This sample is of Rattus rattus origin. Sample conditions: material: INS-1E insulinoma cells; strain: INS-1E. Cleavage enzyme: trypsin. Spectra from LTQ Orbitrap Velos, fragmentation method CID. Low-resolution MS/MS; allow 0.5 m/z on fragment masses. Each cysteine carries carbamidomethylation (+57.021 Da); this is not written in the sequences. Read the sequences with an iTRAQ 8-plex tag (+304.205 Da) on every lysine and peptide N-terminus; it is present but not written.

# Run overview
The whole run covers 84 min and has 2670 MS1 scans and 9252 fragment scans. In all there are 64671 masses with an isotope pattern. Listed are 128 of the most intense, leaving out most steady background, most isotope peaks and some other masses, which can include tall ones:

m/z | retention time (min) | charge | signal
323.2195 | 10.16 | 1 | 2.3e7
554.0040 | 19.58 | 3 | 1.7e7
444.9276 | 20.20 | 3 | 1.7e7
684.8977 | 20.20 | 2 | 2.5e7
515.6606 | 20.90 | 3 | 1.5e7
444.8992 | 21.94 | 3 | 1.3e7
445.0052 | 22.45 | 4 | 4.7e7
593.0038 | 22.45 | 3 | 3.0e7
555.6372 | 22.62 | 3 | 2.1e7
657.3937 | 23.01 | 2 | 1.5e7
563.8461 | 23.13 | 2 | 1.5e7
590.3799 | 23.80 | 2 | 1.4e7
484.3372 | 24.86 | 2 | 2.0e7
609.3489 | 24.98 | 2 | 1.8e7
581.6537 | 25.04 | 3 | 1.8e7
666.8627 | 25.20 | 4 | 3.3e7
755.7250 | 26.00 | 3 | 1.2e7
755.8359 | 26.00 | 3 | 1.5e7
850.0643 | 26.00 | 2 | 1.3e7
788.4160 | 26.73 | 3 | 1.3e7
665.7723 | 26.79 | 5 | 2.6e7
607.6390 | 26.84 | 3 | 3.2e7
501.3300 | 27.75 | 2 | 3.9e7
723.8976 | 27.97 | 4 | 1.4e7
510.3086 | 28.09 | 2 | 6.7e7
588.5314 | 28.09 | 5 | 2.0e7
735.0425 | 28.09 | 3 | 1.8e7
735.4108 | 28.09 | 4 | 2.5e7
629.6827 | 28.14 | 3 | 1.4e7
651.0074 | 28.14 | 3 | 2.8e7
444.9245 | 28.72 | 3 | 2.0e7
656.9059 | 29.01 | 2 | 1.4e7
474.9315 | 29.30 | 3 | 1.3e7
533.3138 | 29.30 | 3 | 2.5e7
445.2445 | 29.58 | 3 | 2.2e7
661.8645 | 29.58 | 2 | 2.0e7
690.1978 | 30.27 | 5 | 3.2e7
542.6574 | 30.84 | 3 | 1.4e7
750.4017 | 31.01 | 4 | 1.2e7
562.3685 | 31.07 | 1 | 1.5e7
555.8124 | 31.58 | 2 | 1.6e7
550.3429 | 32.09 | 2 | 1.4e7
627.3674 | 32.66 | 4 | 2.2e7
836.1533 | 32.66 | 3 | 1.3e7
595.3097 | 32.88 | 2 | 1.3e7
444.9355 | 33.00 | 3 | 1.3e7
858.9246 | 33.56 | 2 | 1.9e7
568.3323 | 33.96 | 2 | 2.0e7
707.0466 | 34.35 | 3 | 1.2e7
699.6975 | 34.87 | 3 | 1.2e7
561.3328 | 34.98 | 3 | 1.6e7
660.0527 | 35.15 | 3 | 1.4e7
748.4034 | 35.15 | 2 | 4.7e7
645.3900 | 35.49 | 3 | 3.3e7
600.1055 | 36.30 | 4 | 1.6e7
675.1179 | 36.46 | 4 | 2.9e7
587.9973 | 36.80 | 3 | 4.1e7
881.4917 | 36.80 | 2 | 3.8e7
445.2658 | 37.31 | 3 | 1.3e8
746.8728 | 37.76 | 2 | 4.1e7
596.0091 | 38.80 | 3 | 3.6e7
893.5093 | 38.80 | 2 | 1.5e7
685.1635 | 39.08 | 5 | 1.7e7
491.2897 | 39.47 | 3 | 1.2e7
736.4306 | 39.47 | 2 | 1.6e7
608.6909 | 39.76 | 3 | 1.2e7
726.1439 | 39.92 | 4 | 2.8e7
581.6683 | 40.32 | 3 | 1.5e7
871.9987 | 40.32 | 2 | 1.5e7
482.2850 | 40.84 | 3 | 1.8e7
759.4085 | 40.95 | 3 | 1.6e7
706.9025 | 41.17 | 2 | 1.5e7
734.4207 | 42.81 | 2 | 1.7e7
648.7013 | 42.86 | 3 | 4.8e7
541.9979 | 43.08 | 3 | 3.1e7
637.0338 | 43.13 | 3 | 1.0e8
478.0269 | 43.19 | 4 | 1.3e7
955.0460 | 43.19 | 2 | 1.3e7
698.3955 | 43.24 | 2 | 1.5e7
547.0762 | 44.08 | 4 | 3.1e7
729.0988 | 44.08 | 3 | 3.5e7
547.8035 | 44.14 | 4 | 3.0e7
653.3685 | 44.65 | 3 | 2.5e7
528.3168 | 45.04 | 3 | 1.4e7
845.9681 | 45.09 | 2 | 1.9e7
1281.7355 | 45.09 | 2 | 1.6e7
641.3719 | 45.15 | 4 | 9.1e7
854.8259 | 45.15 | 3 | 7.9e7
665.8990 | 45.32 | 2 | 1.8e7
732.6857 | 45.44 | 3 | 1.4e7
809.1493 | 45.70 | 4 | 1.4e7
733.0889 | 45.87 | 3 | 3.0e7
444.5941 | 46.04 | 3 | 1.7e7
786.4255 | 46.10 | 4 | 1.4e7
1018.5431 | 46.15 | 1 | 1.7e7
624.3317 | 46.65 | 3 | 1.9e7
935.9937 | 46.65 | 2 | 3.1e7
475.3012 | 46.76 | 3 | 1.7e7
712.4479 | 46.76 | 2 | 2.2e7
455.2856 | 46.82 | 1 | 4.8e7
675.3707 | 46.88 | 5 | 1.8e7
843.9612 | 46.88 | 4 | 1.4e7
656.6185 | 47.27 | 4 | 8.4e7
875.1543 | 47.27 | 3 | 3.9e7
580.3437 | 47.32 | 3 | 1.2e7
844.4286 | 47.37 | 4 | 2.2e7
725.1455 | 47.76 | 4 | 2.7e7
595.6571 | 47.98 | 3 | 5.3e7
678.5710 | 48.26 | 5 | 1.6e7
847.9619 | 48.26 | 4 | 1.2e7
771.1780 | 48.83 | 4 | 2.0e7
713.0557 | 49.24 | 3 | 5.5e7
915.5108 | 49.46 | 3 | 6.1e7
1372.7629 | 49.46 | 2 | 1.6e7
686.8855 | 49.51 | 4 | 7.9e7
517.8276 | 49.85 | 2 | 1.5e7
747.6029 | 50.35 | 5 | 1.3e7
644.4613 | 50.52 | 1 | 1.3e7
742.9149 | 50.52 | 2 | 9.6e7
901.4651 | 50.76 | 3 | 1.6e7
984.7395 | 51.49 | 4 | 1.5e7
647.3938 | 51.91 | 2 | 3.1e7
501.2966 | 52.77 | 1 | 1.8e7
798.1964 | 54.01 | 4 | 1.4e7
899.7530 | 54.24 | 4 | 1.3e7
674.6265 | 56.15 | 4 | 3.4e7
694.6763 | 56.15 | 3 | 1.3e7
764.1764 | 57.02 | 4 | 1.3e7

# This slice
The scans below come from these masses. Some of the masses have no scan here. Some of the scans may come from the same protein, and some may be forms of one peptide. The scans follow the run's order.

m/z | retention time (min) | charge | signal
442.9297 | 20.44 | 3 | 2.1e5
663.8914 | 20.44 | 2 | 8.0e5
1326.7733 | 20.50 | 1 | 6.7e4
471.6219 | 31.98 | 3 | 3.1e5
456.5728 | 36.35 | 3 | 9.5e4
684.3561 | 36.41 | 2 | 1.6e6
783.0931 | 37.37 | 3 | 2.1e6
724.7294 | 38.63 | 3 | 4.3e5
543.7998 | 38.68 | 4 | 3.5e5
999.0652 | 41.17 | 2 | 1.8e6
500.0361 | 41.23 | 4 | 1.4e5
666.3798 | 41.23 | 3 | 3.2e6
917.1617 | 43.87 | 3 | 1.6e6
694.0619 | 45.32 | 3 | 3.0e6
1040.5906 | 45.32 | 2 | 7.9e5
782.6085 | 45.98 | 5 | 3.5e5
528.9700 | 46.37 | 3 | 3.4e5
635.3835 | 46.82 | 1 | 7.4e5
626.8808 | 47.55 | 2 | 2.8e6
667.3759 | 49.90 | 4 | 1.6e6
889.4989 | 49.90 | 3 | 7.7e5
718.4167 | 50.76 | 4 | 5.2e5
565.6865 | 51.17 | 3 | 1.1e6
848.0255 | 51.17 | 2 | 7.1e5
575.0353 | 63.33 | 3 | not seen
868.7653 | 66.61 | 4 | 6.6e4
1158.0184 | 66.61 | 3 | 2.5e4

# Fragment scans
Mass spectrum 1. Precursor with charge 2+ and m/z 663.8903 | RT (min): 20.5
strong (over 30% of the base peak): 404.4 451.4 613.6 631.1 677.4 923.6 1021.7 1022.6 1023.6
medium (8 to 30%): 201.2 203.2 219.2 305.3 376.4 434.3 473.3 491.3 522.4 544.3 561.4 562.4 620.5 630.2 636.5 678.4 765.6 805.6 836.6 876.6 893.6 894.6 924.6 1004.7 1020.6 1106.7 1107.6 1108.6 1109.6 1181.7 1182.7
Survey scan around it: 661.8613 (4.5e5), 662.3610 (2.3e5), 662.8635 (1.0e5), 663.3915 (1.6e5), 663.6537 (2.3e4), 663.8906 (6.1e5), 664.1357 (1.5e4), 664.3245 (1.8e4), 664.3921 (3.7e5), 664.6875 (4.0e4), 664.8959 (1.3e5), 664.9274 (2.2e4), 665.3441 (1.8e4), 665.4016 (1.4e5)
Shortlist:
1) VSADGAAK (0.99)
From: High mobility group nucleosomal binding domain 1, isoform CRA_c (Hmgn1, A6KPS4, Rattus norvegicus)
Interpreted peaks: 451.4 (y1), 522.4 (y2), 765.6 (y5), 836.6 (y6), 923.6 (y7), 404.4 (b1), 491.3 (b2), 562.4 (b3), 677.4 (b4), 805.6 (b6), 876.6 (b7), 434.3 (y1-NH3), 473.3 (b2-H2O), 544.3 (b3-H2O), 376.4 (a1), 678.4 (b4 iso1), 924.6 (y7 iso1)

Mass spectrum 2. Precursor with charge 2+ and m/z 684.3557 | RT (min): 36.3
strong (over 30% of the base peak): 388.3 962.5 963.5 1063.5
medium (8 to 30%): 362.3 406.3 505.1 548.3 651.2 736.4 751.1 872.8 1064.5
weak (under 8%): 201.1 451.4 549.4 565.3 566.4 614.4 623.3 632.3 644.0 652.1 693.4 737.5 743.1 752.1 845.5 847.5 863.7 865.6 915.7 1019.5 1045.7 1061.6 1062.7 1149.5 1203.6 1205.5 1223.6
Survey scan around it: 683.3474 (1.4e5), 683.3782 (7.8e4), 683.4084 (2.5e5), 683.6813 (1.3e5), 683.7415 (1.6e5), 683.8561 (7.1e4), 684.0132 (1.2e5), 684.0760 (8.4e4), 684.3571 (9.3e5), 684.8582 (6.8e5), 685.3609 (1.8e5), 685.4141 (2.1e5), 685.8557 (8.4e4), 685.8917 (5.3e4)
Shortlist:
1) TPELTW(diox)ER (0.90)
From: Adenosylhomocysteinase-like 2 (Ahcyl2, A0A8I6ABA9, Rattus norvegicus)
Interpreted peaks: 623.3 (y4), 736.4 (y5), 962.5 (y7), 406.3 (b1), 632.3 (b3), 505.1 (y3-NH3), 847.5 (y6-H2O), 614.4 (b3-H2O), 737.5 (y5 iso1), 963.5 (y7 iso1)

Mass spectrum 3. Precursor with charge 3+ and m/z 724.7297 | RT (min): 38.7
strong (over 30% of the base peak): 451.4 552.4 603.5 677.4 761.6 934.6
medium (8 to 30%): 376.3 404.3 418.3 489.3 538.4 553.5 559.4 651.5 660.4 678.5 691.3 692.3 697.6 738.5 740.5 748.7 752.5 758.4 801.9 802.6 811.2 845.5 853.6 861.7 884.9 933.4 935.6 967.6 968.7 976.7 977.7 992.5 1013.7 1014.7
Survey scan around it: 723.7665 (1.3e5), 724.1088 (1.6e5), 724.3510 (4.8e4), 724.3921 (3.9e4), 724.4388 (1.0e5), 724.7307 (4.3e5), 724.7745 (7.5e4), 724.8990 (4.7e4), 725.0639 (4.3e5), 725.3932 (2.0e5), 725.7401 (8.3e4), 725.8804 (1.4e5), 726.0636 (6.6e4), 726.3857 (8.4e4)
Shortlist:
1) LCVPAM(ox)NVNDSVTK (0.90)
From: Adenosylhomocysteinase-like 2 (Ahcyl2, A0A8I6ABA9, Rattus norvegicus)
Interpreted peaks: 451.4 (y1), 552.4 (y2), 651.5 (y3), 738.5 (y4), 853.6 (y5), 967.6 (y6), 748.7 (y11^2), 418.3 (b1), 677.4 (b3), 845.5 (b5), 992.5 (b6), 603.5 (b8^2), 660.4 (b9^2), 761.6 (b11^2), 811.2 (b12^2), 861.7 (b13^2), 752.5 (b11-H2O^2), 553.5 (y2 iso1), 678.5 (b3 iso1), 968.7 (y6 iso1)

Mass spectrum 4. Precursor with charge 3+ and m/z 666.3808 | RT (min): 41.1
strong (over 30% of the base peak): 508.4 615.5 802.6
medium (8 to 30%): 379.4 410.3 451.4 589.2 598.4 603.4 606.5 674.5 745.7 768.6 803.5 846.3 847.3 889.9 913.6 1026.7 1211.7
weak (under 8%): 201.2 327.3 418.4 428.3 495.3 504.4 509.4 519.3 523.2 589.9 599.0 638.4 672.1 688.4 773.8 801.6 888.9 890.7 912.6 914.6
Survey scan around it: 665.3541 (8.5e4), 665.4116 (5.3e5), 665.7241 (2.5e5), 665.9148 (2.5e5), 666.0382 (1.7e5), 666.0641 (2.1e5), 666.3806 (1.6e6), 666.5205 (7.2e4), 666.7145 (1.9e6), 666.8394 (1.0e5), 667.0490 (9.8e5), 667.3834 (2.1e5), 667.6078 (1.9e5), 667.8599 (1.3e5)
Shortlist:
1) AQVAQPGGDTIFGK (0.99)
From: Adenosine 5'-monophosphoramidase HINT1 (Hint1, P62959, Rattus norvegicus)
Interpreted peaks: 451.4 (y1), 508.4 (y2), 768.6 (y4), 598.4 (y9^2), 504.4 (b2), 603.4 (b3), 674.5 (b4), 802.6 (b5), 615.5 (b10^2), 672.1 (b11^2), 745.7 (b12^2), 773.8 (b13^2), 638.4 (y3-NH3), 1211.7 (b10-H2O), 606.5 (b10-H2O^2), 509.4 (y2 iso1), 803.5 (b5 iso1)

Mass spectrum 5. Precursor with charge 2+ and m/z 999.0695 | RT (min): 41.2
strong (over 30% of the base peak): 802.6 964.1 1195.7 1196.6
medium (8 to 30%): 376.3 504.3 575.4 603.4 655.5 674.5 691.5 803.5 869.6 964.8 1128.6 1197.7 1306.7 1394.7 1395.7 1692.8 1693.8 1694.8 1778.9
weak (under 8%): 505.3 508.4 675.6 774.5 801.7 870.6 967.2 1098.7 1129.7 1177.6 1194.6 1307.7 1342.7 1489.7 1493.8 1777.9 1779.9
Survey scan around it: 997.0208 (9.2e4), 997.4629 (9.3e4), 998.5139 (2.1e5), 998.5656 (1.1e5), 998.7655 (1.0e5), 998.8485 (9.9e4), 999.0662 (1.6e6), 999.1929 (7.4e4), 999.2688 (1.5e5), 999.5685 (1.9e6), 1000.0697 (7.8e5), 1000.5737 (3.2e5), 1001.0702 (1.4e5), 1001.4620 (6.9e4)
The same neutral mass as scan 4, in a different charge state and at about the same time. The peaks in common include that scan's b2, b3, b4, b5 and y2.
Shortlist:
1) AQVAQPGGDTIFGK (0.99)
From: Adenosine 5'-monophosphoramidase HINT1 (Hint1, P62959, Rattus norvegicus)
Interpreted peaks: 508.4 (y2), 655.5 (y3), 869.6 (y5), 1098.7 (y8), 1195.7 (y9), 1394.7 (y11), 1493.8 (y12), 376.3 (b1), 504.3 (b2), 603.4 (b3), 674.5 (b4), 802.6 (b5), 1128.6 (b9), 1342.7 (b11), 1177.6 (y9-H2O), 1306.7 (y10-NH3), 575.4 (a3), 774.5 (a5), 505.3 (b2 iso1), 675.6 (b4 iso1), 803.5 (b5 iso1), 870.6 (y5 iso1), 1129.7 (b9 iso1), 1196.6 (y9 iso1), 1307.7 (y10-NH3 iso1), 1395.7 (y11 iso1)

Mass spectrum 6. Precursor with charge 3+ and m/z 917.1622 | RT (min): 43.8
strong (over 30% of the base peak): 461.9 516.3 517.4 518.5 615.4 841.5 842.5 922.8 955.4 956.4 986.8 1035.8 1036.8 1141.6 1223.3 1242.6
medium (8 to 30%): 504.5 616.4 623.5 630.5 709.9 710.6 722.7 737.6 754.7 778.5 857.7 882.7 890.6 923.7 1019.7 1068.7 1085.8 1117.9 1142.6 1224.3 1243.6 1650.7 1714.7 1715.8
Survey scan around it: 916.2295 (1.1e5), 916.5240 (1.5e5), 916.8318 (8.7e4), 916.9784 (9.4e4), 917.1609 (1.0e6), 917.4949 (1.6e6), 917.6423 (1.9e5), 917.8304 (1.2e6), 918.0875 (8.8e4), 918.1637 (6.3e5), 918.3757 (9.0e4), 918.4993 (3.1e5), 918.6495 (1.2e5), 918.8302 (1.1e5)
Shortlist:
1) KANIPIM(ox)DTGENPEVPFPR (0.99)
From: V-type proton ATPase 116 kDa subunit a 1 (Atp6v0a1, P25286, Rattus norvegicus)
Interpreted peaks: 516.3 (y4), 615.4 (y5), 841.5 (y7), 1141.6 (y10), 1242.6 (y11), 1714.7 (y15), 737.6 (b1), 922.8 (b3), 461.9 (b3^2), 1035.8 (b4), 518.5 (b4^2), 623.5 (b6^2), 754.7 (b8^2), 1117.9 (b15^2), 955.4 (y8 or b12^2), 616.4 (y5 iso1), 842.5 (y7 iso1), 923.7 (b3 iso1), 1036.8 (b4 iso1), 1142.6 (y10 iso1), 1243.6 (y11 iso1), 1715.8 (y15 iso1)

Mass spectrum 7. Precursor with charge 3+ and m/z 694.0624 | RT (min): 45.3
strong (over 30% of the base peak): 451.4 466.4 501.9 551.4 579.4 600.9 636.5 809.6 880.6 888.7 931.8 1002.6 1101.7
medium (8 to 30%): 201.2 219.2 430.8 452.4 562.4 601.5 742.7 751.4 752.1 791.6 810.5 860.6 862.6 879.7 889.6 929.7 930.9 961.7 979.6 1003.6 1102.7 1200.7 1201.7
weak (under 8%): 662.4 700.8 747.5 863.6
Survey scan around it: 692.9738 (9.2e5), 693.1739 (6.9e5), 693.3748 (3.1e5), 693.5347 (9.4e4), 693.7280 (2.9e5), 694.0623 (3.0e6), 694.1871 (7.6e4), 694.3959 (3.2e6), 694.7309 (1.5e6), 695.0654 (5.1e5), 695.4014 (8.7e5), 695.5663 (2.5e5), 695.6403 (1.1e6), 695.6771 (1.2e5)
Shortlist:
1) ANEQLAAVVAETQK (0.99)
From: Arginase-1 (Arg1, P07824, Rattus norvegicus)
Interpreted peaks: 451.4 (y1), 579.4 (y2), 809.6 (y4), 880.6 (y5), 979.6 (y6), 747.5 (b4), 860.6 (b5), 430.8 (b5^2), 931.8 (b6), 466.4 (b6^2), 1002.6 (b7), 501.9 (b7^2), 1101.7 (b8), 551.4 (b8^2), 1200.7 (b9), 600.9 (b9^2), 636.5 (b10^2), 700.8 (b11^2), 751.4 (b12^2), 562.4 (y2-NH3), 662.4 (y3-H2O), 791.6 (y4-H2O), 862.6 (y5-H2O), 961.7 (y6-H2O), 742.7 (b12-H2O^2), 452.4 (y1 iso1), 810.5 (y4 iso1), 1003.6 (b7 iso1), 1102.7 (b8 iso1), 1201.7 (b9 iso1)

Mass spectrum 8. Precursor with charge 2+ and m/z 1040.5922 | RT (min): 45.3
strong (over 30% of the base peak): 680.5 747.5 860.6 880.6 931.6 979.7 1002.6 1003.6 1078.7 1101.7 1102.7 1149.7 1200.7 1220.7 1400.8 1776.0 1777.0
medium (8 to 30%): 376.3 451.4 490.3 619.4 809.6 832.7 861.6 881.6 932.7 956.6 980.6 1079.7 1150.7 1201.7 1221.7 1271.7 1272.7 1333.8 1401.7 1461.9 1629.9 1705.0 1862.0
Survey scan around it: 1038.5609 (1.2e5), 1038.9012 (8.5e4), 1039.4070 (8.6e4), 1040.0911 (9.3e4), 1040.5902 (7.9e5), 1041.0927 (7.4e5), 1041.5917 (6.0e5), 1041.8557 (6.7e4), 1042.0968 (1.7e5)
Same neutral mass as scan 7, at another charge and at about the same time. The peaks in common include that scan's b6, b7, b8, b9, y1, y4, y5 and y6.
Shortlist:
1) ANEQLAAVVAETQK (0.99)
From: Arginase-1 (Arg1, P07824, Rattus norvegicus)
Interpreted peaks: 451.4 (y1), 680.5 (y3), 809.6 (y4), 880.6 (y5), 979.7 (y6), 1078.7 (y7), 1149.7 (y8), 1220.7 (y9), 1333.8 (y10), 1461.9 (y11), 1705.0 (y13), 376.3 (b1), 490.3 (b2), 619.4 (b3), 747.5 (b4), 860.6 (b5), 931.6 (b6), 1002.6 (b7), 1101.7 (b8), 1200.7 (b9), 1271.7 (b10), 1400.8 (b11), 1629.9 (b13), 832.7 (a5), 861.6 (b5 iso1), 881.6 (y5 iso1), 932.7 (b6 iso1), 980.6 (y6 iso1), 1003.6 (b7 iso1), 1079.7 (y7 iso1), 1102.7 (b8 iso1), 1150.7 (y8 iso1), 1201.7 (b9 iso1), 1221.7 (y9 iso1), 1272.7 (b10 iso1), 1401.7 (b11 iso1)

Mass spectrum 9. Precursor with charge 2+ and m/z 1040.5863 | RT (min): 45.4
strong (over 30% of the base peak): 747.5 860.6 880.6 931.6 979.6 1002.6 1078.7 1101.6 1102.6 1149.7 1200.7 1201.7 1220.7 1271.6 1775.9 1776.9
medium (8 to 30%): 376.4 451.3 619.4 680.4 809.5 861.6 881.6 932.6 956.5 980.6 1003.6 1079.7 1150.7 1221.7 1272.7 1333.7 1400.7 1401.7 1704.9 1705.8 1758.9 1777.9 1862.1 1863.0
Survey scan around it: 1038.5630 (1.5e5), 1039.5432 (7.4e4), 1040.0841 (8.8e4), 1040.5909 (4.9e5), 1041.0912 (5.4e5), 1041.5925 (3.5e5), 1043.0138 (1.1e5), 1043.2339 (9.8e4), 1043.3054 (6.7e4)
The same neutral mass as scan 7, at another charge and at about the same time. Recurring here: scan 7's b6, b7, b8, b9, y1, y4, y5 and y6.
Shortlist:
1) ANEQLAAVVAETQK (0.99)
From: Arginase-1 (Arg1, P07824, Rattus norvegicus)
Interpreted peaks: 451.3 (y1), 680.4 (y3), 809.5 (y4), 880.6 (y5), 979.6 (y6), 1078.7 (y7), 1149.7 (y8), 1220.7 (y9), 1333.7 (y10), 1704.9 (y13), 376.4 (b1), 619.4 (b3), 747.5 (b4), 860.6 (b5), 931.6 (b6), 1002.6 (b7), 1101.6 (b8), 1200.7 (b9), 1400.7 (b11), 861.6 (b5 iso1), 881.6 (y5 iso1), 932.6 (b6 iso1), 980.6 (y6 iso1), 1003.6 (b7 iso1), 1079.7 (y7 iso1), 1102.6 (b8 iso1), 1150.7 (y8 iso1), 1201.7 (b9 iso1), 1221.7 (y9 iso1), 1401.7 (b11 iso1)

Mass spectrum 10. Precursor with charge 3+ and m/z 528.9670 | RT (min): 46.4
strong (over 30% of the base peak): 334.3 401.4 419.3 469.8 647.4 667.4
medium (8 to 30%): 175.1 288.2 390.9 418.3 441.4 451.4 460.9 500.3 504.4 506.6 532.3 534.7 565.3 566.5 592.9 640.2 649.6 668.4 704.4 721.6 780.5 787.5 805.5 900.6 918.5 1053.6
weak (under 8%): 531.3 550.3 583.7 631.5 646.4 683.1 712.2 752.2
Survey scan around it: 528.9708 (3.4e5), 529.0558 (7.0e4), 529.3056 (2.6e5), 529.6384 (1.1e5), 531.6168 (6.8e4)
Shortlist:
1) NLN(deam)GTLHELLR (0.90)
From: Delta-1-pyrroline-5-carboxylate synthase (Aldh18a1, A0A8I6AAN3, Rattus norvegicus)
Interpreted peaks: 175.1 (y1), 288.2 (y2), 401.4 (y3), 667.4 (y5), 334.3 (y5^2), 780.5 (y6), 390.9 (y6^2), 441.4 (y7^2), 469.8 (y8^2), 1053.6 (y9), 419.3 (b1), 532.3 (b2), 647.4 (b3), 704.4 (b4), 805.5 (b5), 918.5 (b6), 592.9 (b8^2), 649.6 (b9^2), 460.9 (y8-H2O^2), 787.5 (b5-H2O), 900.6 (b6-H2O), 504.4 (a2), 668.4 (y5 iso1)

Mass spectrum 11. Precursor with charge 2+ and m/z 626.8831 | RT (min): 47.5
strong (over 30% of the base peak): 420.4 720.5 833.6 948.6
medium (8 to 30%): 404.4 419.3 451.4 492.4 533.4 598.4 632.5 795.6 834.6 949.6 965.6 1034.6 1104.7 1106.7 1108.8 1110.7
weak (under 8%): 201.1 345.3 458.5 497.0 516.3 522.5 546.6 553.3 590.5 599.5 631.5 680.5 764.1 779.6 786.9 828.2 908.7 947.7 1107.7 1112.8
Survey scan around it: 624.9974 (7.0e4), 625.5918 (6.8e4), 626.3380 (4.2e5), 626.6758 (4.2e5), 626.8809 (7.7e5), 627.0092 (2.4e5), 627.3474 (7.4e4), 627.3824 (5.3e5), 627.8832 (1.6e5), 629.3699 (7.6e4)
Shortlist:
1) DIVYIGLR (0.99)
From: Arginase-1 (Arg1, P07824, Rattus norvegicus)
Interpreted peaks: 345.3 (y3), 458.5 (y4), 720.5 (y6), 833.6 (y7), 420.4 (b1), 533.4 (b2), 632.5 (b3), 795.6 (b4), 908.7 (b5), 965.6 (b6), 947.7 (b6-H2O), 834.6 (y7 iso1)

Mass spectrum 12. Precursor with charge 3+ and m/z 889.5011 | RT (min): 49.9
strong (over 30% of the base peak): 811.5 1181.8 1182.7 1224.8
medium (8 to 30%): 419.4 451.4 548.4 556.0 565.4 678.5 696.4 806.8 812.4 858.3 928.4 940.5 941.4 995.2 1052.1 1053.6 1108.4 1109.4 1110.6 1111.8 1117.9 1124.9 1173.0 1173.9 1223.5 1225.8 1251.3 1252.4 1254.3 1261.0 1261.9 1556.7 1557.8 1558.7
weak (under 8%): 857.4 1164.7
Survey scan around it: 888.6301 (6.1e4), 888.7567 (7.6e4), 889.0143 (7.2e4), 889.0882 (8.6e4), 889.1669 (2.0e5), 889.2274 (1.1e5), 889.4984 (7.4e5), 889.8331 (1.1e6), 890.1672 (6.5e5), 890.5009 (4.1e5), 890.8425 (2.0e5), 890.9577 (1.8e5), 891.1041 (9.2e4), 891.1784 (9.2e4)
Shortlist:
1) NYNDELQFLDKINK (0.99)
From: RNA-splicing ligase RtcB homolog (Rtcb, Q6AYT3, Rattus norvegicus)
Interpreted peaks: 451.4 (y1), 565.4 (y2), 678.5 (y3), 556.0 (y4^2), 928.4 (y10^2), 1124.9 (y13^2), 419.4 (b1), 696.4 (b3), 811.5 (b4), 940.5 (b5), 1053.6 (b6), 1181.8 (b7), 1556.7 (b10), 995.2 (b11^2), 548.4 (y2-NH3), 1164.7 (b7-NH3), 812.4 (b4 iso1), 941.4 (b5 iso1), 1182.7 (b7 iso1), 1557.8 (b10 iso1)

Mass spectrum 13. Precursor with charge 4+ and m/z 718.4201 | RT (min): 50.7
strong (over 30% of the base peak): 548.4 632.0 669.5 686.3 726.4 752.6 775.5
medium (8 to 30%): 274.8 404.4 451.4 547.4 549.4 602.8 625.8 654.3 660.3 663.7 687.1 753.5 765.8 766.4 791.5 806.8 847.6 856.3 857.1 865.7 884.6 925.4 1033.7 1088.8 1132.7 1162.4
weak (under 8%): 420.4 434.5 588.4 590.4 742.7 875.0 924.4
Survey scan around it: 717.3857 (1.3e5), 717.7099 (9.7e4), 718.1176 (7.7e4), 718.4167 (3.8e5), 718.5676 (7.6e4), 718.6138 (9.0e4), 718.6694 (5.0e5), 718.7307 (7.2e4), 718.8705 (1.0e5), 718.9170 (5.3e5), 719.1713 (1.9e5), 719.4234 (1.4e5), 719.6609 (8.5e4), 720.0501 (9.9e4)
Shortlist:
1) ELEDFKLQHGSILGFPK (0.99)
From: Glutamate dehydrogenase 1, mitochondrial (Glud1, P10860, Rattus norvegicus)
Interpreted peaks: 451.4 (y1), 548.4 (y2), 274.8 (y2^2), 752.6 (y4), 865.7 (y5), 547.4 (b2), 791.5 (b4), 686.3 (b6^2), 806.8 (b8^2), 875.0 (b9^2), 602.8 (b10^3), 632.0 (b11^3), 669.5 (b12^3), 1088.8 (b14^2), 726.4 (b14^3), 1162.4 (b15^2), 847.6 (y5-H2O), 775.5 (b15^3 or y15^3), 549.4 (y2 iso1), 753.5 (y4 iso1)

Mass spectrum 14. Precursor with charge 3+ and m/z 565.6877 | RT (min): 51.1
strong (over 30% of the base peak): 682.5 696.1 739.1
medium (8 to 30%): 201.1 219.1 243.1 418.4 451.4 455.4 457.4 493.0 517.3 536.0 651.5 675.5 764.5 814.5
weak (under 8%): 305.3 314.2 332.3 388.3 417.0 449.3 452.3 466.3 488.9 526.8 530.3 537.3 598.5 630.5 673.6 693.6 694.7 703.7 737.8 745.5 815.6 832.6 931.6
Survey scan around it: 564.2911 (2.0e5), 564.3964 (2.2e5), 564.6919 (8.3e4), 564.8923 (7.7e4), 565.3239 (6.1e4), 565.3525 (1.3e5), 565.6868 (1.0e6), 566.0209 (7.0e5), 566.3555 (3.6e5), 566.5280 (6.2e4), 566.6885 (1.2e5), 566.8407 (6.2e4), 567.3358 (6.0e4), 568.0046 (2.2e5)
Shortlist:
1) IVLDSVKLEA (0.99)
From: Tubulin-specific chaperone A (Tbca, Q6PEC1, Rattus norvegicus)
Interpreted peaks: 219.1 (y2), 332.3 (y3), 764.5 (y4), 418.4 (b1), 517.3 (b2), 630.5 (b3), 745.5 (b4), 832.6 (b5), 417.0 (b5^2), 931.6 (b6), 466.3 (b6^2), 682.5 (b7^2), 739.1 (b8^2), 201.1 (y2-H2O), 314.2 (y3-H2O), 814.5 (b5-H2O), 457.4 (b6-H2O^2), 673.6 (b7-H2O^2), 815.6 (b5-H2O iso1)

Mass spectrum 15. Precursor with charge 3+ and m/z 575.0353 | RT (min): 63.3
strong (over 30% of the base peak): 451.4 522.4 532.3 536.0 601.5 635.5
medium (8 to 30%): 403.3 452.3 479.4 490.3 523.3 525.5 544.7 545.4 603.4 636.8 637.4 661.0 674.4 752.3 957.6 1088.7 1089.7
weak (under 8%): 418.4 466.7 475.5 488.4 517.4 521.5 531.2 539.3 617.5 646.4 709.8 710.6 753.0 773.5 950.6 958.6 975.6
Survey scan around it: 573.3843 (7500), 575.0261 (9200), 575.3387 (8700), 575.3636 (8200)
Shortlist:
1) VLELESLLAK (0.99)
From: Hamartin (Tsc1, Q9Z136, Rattus norvegicus)
Interpreted peaks: 451.4 (y1), 522.4 (y2), 635.5 (y3), 418.4 (y5^2), 539.3 (y7^2), 517.4 (b2), 646.4 (b3), 975.6 (b6), 488.4 (b6^2), 1088.7 (b7), 544.7 (b7^2), 601.5 (b8^2), 636.8 (b9^2), 617.5 (y3-H2O), 957.6 (b6-H2O), 479.4 (b6-H2O^2), 536.0 (b7-H2O^2), 452.3 (y1 iso1), 523.3 (y2 iso1), 958.6 (b6-H2O iso1), 1089.7 (b7 iso1)

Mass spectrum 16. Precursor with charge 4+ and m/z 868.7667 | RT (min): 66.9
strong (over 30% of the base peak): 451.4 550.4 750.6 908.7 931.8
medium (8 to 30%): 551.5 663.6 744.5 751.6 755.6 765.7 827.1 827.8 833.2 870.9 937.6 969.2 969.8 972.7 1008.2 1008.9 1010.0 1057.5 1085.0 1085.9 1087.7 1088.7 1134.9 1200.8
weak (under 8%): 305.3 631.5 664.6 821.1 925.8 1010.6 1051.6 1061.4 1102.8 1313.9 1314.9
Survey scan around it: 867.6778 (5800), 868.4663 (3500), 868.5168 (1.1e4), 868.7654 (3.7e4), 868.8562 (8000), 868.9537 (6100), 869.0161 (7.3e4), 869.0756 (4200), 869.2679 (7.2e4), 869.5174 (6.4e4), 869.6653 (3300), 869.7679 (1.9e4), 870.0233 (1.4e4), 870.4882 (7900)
Shortlist:
1) NVLIVEDIIDTGKTM(ox)QTLLSLVK (0.99)
From: Hypoxanthine-guanine phosphoribosyltransferase (Hprt1, P27605, Rattus norvegicus)
Interpreted peaks: 451.4 (y1), 550.4 (y2), 663.6 (y3), 750.6 (y4), 631.5 (b3), 744.5 (b4), 972.7 (b6), 1087.7 (b7), 1200.8 (b8), 1313.9 (b9), 765.7 (b11^2), 1051.6 (b14-H2O^2), 551.5 (y2 iso1), 664.6 (y3 iso1), 751.6 (y4 iso1), 1088.7 (b7 iso1)

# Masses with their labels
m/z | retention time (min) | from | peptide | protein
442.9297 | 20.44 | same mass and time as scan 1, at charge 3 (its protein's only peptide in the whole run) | VSADGAAK | Hmgn1 (rests on one peptide)
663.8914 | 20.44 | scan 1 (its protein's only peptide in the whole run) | VSADGAAK | Hmgn1 (rests on one peptide)
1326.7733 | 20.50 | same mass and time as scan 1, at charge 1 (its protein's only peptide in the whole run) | VSADGAAK | Hmgn1 (rests on one peptide)
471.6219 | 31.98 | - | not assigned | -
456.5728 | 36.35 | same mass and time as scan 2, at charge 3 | TPELTW(diox)ER | Ahcyl2
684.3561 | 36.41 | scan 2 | TPELTW(diox)ER | Ahcyl2
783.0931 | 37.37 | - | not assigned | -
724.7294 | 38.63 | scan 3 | LCVPAM(ox)NVNDSVTK | Ahcyl2
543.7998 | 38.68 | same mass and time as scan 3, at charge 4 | LCVPAM(ox)NVNDSVTK | Ahcyl2
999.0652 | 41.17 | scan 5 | AQVAQPGGDTIFGK | Hint1
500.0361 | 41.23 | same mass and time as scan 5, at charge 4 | AQVAQPGGDTIFGK | Hint1
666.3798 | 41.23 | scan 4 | AQVAQPGGDTIFGK | Hint1
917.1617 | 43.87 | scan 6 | KANIPIM(ox)DTGENPEVPFPR | Atp6v0a1
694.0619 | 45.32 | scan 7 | ANEQLAAVVAETQK | Arg1
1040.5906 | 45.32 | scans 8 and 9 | ANEQLAAVVAETQK | Arg1
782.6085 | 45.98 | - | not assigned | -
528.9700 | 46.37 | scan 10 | NLN(deam)GTLHELLR | Aldh18a1
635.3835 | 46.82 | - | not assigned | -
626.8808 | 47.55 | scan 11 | DIVYIGLR | Arg1
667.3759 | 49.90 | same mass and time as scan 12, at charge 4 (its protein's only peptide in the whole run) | NYNDELQFLDKINK | Rtcb (rests on one peptide)
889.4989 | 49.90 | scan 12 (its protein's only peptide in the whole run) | NYNDELQFLDKINK | Rtcb (rests on one peptide)
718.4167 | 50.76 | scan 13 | ELEDFKLQHGSILGFPK | Glud1
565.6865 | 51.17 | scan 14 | IVLDSVKLEA | Tbca
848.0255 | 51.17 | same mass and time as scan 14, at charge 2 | IVLDSVKLEA | Tbca
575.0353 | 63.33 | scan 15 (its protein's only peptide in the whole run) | VLELESLLAK | Tsc1 (rests on one peptide)
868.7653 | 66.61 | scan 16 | NVLIVEDIIDTGKTM(ox)QTLLSLVK | Hprt1
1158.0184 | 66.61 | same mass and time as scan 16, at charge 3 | NVLIVEDIIDTGKTM(ox)QTLLSLVK | Hprt1

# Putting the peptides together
- Scans 2 and 3: 2 peptides of Adenosylhomocysteinase-like 2 (Ahcyl2, A0A8I6ABA9, Rattus norvegicus). These scans cover residues 390-403 and 530-537 of its 649 residues.
- Scans 7, 8, 9 and 11: 2 peptides of Arginase-1 (Arg1, P07824, Rattus norvegicus). These scans cover residues 76-89 and 173-180 of its 323 residues.